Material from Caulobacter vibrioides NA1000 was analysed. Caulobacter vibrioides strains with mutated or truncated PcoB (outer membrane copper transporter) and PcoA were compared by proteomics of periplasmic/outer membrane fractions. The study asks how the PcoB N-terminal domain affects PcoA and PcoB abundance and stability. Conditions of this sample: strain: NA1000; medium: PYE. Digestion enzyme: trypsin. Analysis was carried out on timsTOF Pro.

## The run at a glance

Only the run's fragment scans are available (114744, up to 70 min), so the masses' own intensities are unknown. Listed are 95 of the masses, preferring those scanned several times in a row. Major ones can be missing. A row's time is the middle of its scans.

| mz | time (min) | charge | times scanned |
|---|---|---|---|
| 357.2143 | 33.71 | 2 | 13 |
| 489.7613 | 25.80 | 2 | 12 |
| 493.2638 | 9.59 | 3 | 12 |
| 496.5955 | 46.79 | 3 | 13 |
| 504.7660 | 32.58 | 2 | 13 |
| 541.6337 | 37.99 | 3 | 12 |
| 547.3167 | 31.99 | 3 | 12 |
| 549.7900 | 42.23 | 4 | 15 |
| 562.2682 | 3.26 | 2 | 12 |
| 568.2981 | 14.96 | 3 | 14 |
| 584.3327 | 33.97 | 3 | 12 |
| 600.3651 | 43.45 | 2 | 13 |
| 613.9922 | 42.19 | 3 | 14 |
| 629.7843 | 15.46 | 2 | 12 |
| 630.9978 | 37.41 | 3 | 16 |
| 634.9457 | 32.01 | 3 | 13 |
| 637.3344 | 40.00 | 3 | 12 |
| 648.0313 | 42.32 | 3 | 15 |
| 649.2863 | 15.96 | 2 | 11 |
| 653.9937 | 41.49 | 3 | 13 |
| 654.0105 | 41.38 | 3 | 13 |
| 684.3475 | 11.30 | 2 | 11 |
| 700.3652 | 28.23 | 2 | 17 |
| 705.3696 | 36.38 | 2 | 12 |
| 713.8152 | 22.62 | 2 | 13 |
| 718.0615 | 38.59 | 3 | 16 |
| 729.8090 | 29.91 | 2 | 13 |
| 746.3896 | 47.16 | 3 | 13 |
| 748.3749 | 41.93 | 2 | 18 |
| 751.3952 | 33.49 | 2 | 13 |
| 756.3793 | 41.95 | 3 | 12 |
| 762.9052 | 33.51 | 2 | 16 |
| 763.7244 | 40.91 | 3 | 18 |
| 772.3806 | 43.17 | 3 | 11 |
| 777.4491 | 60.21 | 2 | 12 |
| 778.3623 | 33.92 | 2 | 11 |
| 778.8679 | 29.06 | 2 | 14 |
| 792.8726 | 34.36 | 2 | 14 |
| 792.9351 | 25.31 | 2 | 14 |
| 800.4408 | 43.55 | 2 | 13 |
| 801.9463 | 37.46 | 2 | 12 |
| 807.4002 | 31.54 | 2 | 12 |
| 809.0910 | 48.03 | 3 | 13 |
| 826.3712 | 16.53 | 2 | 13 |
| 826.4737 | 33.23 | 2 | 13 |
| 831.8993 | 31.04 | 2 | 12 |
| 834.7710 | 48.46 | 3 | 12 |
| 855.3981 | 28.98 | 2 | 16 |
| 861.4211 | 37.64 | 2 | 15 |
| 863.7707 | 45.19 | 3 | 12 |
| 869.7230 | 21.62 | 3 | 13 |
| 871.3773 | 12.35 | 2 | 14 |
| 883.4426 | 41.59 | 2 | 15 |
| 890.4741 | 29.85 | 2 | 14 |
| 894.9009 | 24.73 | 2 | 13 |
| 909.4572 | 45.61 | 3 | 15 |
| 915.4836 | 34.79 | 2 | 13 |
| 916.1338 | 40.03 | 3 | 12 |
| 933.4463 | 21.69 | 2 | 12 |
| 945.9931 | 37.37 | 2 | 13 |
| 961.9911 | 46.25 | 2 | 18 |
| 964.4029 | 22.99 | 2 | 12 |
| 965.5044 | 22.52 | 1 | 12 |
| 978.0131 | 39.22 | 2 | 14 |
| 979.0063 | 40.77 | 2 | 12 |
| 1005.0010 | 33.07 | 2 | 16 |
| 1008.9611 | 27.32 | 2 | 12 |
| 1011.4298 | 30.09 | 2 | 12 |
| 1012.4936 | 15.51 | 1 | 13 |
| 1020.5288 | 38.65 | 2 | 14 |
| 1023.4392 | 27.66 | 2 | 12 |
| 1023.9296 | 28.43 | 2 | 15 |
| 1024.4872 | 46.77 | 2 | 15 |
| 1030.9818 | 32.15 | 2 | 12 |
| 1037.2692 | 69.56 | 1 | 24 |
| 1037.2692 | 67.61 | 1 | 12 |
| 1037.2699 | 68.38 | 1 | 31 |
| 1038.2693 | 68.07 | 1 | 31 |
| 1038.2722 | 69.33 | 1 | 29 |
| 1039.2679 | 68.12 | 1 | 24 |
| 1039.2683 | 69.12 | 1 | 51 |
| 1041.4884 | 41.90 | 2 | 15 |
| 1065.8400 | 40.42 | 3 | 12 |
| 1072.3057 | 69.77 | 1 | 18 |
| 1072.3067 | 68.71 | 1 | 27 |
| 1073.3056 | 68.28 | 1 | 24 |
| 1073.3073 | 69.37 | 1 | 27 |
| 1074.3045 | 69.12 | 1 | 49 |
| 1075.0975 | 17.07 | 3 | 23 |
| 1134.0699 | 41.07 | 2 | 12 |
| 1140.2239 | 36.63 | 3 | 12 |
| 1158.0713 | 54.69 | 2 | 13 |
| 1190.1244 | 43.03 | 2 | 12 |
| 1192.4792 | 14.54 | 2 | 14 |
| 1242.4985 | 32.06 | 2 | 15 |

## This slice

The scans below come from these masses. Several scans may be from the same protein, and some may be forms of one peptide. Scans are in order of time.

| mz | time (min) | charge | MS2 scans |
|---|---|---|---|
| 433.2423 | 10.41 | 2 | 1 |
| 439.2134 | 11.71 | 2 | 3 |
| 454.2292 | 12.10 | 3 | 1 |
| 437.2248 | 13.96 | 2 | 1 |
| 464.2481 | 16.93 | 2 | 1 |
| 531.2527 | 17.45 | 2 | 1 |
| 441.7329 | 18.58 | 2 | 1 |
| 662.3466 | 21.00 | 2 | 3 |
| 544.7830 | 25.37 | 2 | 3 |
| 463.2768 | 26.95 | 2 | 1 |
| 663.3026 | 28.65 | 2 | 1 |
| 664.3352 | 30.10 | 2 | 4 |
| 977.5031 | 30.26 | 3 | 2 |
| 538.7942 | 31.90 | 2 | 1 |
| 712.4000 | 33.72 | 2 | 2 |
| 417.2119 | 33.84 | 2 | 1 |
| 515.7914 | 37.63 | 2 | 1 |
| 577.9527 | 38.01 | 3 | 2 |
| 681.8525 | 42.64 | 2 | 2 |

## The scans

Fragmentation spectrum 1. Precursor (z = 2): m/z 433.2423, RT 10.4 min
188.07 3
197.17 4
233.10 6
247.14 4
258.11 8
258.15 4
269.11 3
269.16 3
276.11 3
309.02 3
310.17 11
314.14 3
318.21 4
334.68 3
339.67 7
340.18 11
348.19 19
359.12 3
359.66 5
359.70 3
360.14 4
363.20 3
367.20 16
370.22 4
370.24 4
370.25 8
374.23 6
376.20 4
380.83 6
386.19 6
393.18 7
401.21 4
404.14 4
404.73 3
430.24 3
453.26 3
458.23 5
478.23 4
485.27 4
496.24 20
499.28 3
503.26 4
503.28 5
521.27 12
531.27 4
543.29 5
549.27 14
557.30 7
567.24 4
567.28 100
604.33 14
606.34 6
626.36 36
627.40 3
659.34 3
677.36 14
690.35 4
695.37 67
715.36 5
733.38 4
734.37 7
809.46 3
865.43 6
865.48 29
Ions assigned:
258.11  internal-AEG
310.17  y2
339.67  y6-17^2
348.19  y6^2
367.20  y3
370.25  b4
404.73  y7^2
478.23  y4-18
496.24  y4
499.28  b5
549.27  y5-18
567.28  y5
677.36  y6-18
695.37  y6
What it could be:
* GLKAEGYK, probability 0.99

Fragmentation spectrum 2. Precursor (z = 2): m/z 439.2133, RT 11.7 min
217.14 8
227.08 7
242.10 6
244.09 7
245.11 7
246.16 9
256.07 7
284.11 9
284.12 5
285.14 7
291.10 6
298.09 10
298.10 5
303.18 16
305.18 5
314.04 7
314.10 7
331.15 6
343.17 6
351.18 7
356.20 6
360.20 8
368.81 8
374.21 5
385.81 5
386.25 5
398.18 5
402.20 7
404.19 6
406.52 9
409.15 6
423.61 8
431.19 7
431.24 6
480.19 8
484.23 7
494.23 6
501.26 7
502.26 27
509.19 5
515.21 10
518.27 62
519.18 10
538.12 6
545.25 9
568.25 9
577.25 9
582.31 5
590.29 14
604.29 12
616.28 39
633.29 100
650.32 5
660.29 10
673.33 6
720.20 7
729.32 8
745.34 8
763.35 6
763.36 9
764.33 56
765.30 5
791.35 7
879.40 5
Ions assigned:
217.14  a2
246.16  y2
343.17  y3-17
360.20  y3
431.24  y4
518.27  y5
616.28  y6-17
633.29  y6
764.33  y7
What it could be:
* LMDSANAR, probability 0.99

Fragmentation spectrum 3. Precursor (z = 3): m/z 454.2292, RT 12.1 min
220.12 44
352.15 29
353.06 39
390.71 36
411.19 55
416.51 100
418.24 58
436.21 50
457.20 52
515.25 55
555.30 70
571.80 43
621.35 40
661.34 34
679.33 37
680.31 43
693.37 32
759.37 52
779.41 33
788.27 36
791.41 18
Ions assigned:
418.24  y3
515.25  y8^2
555.30  y4
What it could be:
* AFISYSHHDRK, probability 0.90

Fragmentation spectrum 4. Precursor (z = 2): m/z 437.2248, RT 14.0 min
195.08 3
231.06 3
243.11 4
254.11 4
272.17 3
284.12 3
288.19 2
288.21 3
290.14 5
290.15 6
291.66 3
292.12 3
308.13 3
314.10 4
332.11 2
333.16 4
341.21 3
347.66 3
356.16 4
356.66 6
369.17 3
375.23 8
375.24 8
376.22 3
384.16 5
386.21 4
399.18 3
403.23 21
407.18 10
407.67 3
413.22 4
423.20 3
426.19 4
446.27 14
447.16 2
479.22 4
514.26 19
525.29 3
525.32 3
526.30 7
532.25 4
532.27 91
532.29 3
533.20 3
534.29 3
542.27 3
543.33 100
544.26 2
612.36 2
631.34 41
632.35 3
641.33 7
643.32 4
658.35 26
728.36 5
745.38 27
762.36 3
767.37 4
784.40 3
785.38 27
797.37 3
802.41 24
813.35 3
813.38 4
Ions assigned:
243.11  b3
290.15  y2
386.21  y3-17
403.23  y3
514.26  y4-18
532.27  y4
631.34  y5
728.36  y6-17
745.38  y6
784.40  y7-18
785.38  y7-17
802.41  y7
What it could be:
* AGNVELDR, probability 0.99
Likely interfering peptide: SEDPASIR/2 at m/z 437.72, with y2 288.21, b3 332.11, y3 375.24, y4 446.27, y5 543.33, y6 658.35

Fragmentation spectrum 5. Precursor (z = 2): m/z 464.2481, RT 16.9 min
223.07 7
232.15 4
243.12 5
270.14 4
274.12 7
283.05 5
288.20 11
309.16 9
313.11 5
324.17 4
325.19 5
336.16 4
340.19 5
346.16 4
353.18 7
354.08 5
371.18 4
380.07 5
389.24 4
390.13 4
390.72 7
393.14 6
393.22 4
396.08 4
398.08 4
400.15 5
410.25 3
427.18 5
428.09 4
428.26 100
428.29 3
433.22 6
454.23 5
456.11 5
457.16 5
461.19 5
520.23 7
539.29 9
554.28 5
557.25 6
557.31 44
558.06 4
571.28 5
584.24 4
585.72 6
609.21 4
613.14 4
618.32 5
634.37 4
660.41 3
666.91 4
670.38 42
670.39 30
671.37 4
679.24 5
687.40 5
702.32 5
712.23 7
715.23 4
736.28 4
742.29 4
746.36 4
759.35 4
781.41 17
Ions assigned:
340.19  internal-LEP
353.18  b3-18
390.72  y7-18^2
428.26  y4
539.29  y5-18
557.31  y5
670.39  y6
781.41  y7-17
What it could be:
* EQLEPVGR, probability 0.90

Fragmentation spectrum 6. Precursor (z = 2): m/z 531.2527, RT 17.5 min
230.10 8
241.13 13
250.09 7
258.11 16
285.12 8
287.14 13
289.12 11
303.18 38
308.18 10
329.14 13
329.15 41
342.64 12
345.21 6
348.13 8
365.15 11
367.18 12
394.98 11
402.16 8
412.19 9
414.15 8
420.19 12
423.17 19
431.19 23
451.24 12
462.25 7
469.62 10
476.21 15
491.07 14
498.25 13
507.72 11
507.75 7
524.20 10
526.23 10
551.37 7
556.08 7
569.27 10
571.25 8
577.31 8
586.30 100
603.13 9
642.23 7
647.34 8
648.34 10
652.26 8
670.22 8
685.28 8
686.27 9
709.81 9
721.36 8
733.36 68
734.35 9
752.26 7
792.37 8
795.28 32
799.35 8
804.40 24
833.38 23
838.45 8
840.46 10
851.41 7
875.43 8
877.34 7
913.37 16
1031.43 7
Ions assigned:
258.11  b3
303.18  y2
329.15  b4
367.18  y6^2
431.19  internal-FPAD
476.21  b5
569.27  y5-17
586.30  y5
733.36  y6
804.40  y7
875.43  y8
What it could be:
* GEAAFPADQR, probability 0.99

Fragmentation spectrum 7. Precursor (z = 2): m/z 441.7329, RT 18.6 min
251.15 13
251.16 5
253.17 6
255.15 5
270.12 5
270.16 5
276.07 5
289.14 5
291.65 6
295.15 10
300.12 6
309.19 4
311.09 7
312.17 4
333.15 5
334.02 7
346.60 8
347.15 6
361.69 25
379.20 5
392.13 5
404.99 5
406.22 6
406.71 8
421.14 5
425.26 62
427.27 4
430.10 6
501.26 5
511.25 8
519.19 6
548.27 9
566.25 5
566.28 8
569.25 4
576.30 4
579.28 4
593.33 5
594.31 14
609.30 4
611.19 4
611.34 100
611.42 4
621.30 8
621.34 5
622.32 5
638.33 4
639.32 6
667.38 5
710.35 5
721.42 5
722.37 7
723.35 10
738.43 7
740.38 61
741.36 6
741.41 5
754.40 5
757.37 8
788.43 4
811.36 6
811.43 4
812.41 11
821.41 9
Ions assigned:
251.15  internal-LH
295.15  y2-17
361.69  y5-18^2
406.22  y6^2
425.26  y3
594.31  y4-17
611.34  y4
722.37  y5-18
723.35  y5-17
740.38  y5
811.43  y6
What it could be:
* AAEWLHR, probability 0.95

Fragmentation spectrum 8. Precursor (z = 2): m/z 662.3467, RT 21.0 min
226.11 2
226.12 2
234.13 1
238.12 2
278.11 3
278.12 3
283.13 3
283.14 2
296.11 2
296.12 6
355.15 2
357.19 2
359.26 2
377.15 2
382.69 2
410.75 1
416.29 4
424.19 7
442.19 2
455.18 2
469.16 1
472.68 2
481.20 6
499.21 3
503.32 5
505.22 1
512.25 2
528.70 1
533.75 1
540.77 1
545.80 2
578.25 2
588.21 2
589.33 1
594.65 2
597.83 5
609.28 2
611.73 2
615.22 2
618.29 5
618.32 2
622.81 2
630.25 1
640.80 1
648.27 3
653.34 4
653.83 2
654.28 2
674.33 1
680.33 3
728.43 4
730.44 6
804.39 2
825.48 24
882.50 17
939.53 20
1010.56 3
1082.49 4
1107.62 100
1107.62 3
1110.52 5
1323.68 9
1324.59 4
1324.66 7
Ions assigned:
226.12  internal-PQ
283.14  internal-PAGG
296.12  b3-18
359.26  y3
416.29  y4
424.19  b5-18
442.19  b5
481.20  b6-18
499.21  b6
503.32  y5
545.80  y12-17^2
578.25  b7-18
597.83  y13^2
653.34  precursor-18^2
653.83  precursor-17^2
728.43  y7
825.48  y8
882.50  y9
939.53  y10
1010.56  y11
1107.62  y12
What it could be:
* ESPAGGPPQSGVLK, probability 0.99

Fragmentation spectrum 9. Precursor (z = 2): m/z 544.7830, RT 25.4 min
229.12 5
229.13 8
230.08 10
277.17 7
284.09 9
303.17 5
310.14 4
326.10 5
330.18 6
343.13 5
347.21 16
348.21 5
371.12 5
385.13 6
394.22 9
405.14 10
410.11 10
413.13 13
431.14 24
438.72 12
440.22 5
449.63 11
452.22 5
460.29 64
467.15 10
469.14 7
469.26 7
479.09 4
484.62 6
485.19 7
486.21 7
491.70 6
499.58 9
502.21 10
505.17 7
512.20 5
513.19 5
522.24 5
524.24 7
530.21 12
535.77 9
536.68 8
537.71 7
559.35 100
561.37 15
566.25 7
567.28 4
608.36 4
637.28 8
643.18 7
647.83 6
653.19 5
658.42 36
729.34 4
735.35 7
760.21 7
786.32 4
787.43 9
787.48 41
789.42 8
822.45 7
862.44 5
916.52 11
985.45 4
Ions assigned:
229.13  y2-17
284.09  b3-18
330.18  y3-17
347.21  y3
413.13  b4-18
431.14  b4
460.29  y4
512.20  b5-18
530.21  b5
535.77  precursor-18^2
559.35  y5
658.42  y6
787.48  y7
916.52  y8
What it could be:
* DGEEVVLTAR, probability 0.99

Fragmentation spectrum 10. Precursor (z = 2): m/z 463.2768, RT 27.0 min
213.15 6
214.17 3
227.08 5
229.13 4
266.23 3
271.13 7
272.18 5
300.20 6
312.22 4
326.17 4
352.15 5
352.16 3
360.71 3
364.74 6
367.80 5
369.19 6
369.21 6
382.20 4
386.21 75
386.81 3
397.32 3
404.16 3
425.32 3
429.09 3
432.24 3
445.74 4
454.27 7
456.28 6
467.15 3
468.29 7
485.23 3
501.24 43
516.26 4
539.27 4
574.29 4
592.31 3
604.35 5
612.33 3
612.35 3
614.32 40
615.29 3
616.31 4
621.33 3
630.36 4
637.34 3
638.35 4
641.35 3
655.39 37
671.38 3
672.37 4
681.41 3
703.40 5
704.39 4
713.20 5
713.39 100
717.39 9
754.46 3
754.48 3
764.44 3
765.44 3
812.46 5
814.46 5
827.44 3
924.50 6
Ions assigned:
369.19  y3-17
386.21  y3
425.32  b4
454.27  precursor-18^2
501.24  y4
614.32  y5
713.39  y6
812.46  y7
What it could be:
* LVVIDPNR, probability 0.99

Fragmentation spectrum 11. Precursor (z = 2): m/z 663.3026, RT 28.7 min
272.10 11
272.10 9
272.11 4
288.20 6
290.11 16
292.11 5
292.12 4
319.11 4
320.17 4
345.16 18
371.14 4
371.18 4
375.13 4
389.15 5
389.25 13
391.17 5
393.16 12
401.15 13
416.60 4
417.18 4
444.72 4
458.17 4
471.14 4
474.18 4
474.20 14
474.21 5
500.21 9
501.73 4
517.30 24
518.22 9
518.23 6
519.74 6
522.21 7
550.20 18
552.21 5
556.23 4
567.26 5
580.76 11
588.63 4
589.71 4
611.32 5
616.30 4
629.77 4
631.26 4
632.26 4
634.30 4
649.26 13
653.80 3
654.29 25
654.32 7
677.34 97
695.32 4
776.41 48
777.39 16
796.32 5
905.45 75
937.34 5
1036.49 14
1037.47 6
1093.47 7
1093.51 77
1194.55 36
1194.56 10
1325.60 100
Ions assigned:
272.10  b3-18
288.20  y2
371.14  internal-EVC[Carbamidomethyl]-18
389.15  internal-EVC[Carbamidomethyl]
389.25  y3
444.72  y7-17^2
517.30  y4
522.21  a5
550.20  b5
631.26  b6-18
649.26  b6
654.29  precursor-18^2
677.34  y5
776.41  y6
905.45  y7
937.34  b8
1036.49  y8
1093.51  y9
1194.56  y10
1325.60  precursor
What it could be:
* MTGMEVC[Carbamidomethyl]QTLR, probability 0.99

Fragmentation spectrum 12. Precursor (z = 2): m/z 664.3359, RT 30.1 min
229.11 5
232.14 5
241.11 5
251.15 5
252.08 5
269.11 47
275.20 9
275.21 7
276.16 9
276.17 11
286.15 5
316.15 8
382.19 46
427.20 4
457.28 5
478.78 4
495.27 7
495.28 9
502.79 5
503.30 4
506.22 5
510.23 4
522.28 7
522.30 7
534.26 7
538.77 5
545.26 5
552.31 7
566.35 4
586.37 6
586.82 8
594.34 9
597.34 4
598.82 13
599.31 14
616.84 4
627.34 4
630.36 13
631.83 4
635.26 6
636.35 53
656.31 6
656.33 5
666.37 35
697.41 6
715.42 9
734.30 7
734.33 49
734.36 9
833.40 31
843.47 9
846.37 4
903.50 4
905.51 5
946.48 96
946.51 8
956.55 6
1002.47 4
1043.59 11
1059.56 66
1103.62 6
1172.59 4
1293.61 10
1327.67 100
Ions assigned:
241.11  a2
269.11  b2
276.17  y2
382.19  b3
495.28  b4
506.22  y4
566.35  a5
594.34  b5
598.82  y10^2
599.31  y10^2 iso1
635.26  y5
734.33  y6
833.40  y7
946.48  y8
1059.56  y9
1327.67  precursor
What it could be:
* MHILVVEDDTR, probability 0.99

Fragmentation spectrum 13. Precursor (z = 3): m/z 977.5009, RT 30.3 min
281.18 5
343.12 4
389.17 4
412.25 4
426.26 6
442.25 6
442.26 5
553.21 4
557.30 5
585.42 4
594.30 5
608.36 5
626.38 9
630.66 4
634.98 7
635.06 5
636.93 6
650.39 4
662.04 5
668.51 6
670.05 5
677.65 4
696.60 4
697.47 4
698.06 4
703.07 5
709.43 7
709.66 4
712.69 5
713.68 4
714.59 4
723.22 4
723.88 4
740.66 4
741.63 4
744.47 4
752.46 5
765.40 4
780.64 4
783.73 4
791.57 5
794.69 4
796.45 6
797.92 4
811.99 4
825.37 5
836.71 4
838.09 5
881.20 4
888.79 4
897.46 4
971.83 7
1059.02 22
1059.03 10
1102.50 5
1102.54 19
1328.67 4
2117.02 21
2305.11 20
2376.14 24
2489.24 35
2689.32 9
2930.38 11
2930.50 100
Ions assigned:
442.26  b4
626.38  b6
709.43  b7-18
796.45  b8-18
971.83  precursor-17^3
1059.02  y21^2
1102.54  y22^2
1328.67  b26^2
2117.02  y21
2305.11  y23
2376.14  y24
2489.24  y25
2689.32  y27
2930.50  precursor
What it could be:
* LQTVIATSPENPAGDPNIRPQQAGEAAGK, probability 0.90

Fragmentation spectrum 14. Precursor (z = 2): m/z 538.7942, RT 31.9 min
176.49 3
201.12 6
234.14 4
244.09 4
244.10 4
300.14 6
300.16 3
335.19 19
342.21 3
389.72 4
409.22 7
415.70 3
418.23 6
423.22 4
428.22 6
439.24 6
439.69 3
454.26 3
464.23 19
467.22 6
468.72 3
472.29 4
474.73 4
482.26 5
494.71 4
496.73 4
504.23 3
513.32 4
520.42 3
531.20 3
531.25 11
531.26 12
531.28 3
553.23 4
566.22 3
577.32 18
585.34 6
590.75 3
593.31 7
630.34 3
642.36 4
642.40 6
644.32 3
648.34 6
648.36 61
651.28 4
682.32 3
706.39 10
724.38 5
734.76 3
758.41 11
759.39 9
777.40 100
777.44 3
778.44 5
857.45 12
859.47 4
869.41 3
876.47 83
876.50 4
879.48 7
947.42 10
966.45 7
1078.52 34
Ions assigned:
201.12  b2
234.14  y2
300.16  internal-VEA
335.19  y3
464.23  y4
482.26  b5-18
577.32  y5
630.34  y6-18
648.36  y6
759.39  y7-18
777.40  y7
876.47  y8
What it could be:
* SLVEALETSK, probability 0.99

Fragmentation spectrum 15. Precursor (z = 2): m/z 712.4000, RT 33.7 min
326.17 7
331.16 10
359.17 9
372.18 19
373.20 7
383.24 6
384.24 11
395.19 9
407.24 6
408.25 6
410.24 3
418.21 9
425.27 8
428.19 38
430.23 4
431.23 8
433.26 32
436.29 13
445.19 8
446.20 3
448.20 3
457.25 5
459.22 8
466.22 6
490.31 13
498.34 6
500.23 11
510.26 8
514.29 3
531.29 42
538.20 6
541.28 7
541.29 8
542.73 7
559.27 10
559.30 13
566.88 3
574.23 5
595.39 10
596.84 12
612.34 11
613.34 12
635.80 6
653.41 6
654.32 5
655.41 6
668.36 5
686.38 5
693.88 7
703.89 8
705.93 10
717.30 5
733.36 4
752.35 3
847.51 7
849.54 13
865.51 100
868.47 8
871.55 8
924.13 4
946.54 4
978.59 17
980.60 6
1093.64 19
Ions assigned:
359.17  internal-IMGG
418.21  a5
428.19  b5-18
430.23  y4
433.26  y8^2
436.29  internal-PPLK
446.20  b5
541.28  b6-18
541.29  y5-17
559.30  b6
612.34  y12^2
703.89  precursor-17^2
847.51  y8-18
865.51  y8
978.59  y9
What it could be:
* SIMGGLPPLKPGEK, probability 0.90

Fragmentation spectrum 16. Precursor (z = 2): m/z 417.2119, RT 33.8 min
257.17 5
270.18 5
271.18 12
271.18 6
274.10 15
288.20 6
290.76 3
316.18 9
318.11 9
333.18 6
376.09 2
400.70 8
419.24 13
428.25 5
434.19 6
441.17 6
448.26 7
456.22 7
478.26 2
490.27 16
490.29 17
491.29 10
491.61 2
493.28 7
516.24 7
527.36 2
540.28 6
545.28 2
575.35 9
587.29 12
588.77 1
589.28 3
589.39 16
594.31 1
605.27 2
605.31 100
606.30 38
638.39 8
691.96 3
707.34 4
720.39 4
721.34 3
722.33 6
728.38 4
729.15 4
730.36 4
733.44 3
Ions assigned:
271.18  y2-17
288.20  y2
318.11  internal-DAM
419.24  y3
490.27  y4
587.29  y5-18
605.31  y5
What it could be:
* DLDAMLR, probability 0.95

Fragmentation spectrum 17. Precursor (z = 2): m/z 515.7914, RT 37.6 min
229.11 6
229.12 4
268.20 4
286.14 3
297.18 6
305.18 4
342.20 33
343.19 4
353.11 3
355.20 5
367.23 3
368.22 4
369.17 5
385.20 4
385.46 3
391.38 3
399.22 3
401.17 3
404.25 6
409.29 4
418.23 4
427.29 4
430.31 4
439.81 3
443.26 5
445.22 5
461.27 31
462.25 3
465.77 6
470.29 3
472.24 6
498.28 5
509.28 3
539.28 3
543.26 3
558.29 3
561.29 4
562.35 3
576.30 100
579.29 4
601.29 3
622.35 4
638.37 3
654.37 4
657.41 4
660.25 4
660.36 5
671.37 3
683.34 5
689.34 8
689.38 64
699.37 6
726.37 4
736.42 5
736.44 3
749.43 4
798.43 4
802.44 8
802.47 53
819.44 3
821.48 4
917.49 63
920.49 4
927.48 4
Ions assigned:
229.12  b2
286.14  internal-LDG
305.18  y3
342.20  b3
399.22  internal-LLDG
404.25  y4
443.26  y5-18
461.27  y5
576.30  y6
671.37  y7-18
689.38  y7
802.47  y8
917.49  y9
What it could be:
* LDLLDGVSAK, probability 0.99

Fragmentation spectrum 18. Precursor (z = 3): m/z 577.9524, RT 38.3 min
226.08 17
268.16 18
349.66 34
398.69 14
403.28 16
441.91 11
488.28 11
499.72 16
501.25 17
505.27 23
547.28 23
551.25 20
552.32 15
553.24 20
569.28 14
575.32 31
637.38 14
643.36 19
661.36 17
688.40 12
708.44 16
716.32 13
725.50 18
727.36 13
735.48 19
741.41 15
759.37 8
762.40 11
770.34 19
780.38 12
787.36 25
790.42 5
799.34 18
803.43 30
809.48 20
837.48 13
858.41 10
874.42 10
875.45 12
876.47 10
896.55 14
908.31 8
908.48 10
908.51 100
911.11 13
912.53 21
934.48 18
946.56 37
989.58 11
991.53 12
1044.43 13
Ions assigned:
349.66  b6-18^2
488.28  y4
575.32  y5
688.40  y6
716.32  b6
759.37  a7
770.34  b7-17
787.36  b7
803.43  y7
858.41  b8
What it could be:
* DRDELSAAADLSEAIR, probability 0.90

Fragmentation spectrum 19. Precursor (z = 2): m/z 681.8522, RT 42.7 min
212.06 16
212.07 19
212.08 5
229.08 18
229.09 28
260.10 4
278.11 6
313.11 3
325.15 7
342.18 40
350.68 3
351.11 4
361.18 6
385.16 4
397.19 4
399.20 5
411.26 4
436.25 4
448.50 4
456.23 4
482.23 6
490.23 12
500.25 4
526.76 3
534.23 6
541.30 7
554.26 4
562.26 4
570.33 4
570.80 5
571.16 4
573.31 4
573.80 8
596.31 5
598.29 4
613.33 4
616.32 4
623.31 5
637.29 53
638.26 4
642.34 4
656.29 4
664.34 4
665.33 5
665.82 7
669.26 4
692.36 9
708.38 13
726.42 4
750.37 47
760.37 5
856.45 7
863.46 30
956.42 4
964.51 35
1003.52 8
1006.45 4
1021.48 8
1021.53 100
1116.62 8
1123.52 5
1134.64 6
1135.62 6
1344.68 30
Ions assigned:
212.07  b2-17
229.09  b2
325.15  b3-17
342.18  b3
361.18  y3
399.20  b4
482.23  b5-18
490.23  y4
500.25  b5
596.31  b6-17
613.33  b6
616.32  y11-17^2
637.29  y5
726.42  b7
750.37  y6
856.45  b8-17
863.46  y7
964.51  y8
1003.52  y9-18
1021.53  y9
1116.62  y10-18
What it could be:
* NNLGTLLFEEGR, probability 0.99

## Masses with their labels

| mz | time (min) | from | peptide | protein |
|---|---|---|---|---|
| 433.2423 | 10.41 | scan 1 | GLKAEGYK | Two-component response regulator protein (A0A0H3C6A7) |
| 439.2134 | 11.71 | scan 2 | LMDSANAR | Tetratricopeptide repeat family protein (A0A0H3C7F9) |
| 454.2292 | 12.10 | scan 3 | AFISYSHHDRK | Tetratricopeptide repeat family protein (A0A0H3C7F9) |
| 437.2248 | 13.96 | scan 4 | AGNVELDR | Two-component response regulator protein (A0A0H3C6A7) |
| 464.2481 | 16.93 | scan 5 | EQLEPVGR | Tetratricopeptide repeat family protein (A0A0H3C7F9) |
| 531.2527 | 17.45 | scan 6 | GEAAFPADQR | Tetratricopeptide repeat family protein (A0A0H3C7F9) |
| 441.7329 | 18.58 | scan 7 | AAEWLHR | Tetratricopeptide repeat family protein (A0A0H3C7F9) |
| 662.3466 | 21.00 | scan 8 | ESPAGGPPQSGVLK | Tetratricopeptide repeat family protein (A0A0H3C7F9) |
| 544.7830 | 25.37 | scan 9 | DGEEVVLTAR | Two-component response regulator protein (A0A0H3C6A7) |
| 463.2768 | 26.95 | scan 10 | LVVIDPNR | Tetratricopeptide repeat family protein (A0A0H3C7F9) |
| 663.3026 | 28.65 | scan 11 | MTGMEVC[Carbamidomethyl]QTLR | Two-component response regulator protein (A0A0H3C6A7) |
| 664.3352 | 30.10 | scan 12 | MHILVVEDDTR | Two-component response regulator protein (A0A0H3C6A7) |
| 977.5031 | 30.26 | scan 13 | LQTVIATSPENPAGDPNIRPQQAGEAAGK | Uncharacterized protein (A0A0H3C8G3) |
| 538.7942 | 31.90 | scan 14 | SLVEALETSK | Tetratricopeptide repeat family protein (A0A0H3C7F9) |
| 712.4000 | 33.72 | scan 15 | SIMGGLPPLKPGEK | Uncharacterized protein (A0A0H3C8G3) |
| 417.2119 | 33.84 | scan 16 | DLDAMLR | Two-component response regulator protein (A0A0H3C6A7) |
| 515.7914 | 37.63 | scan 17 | LDLLDGVSAK | Tetratricopeptide repeat family protein (A0A0H3C7F9) |
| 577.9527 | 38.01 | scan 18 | DRDELSAAADLSEAIR | Tetratricopeptide repeat family protein (A0A0H3C7F9) |
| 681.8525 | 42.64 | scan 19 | NNLGTLLFEEGR | Tetratricopeptide repeat family protein (A0A0H3C7F9) |

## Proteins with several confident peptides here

- Scans 1, 4, 9, 11, 12 and 16: 6 peptides of Two-component response regulator protein (CCNA_01351, A0A0H3C6A7). These scans cover residues 1-11, 19-26, 42-48, 65-75, 140-147 and 155-164 of its 242 residues.
- Scans 2, 3, 5, 6, 7, 8, 10, 14, 17, 18 and 19: 11 peptides of Tetratricopeptide repeat family protein (CCNA_01479, A0A0H3C7F9). These scans cover residues 9-26, 55-70, 232-249, 352-359, 371-382, 411-418, 448-457, 584-593 and 674-687 of its 687 residues.
- Scans 13 and 15: 2 peptides of Uncharacterized protein (CCNA_02197, A0A0H3C8G3). These scans cover residues 6-19 and 23-51 of its 196 residues.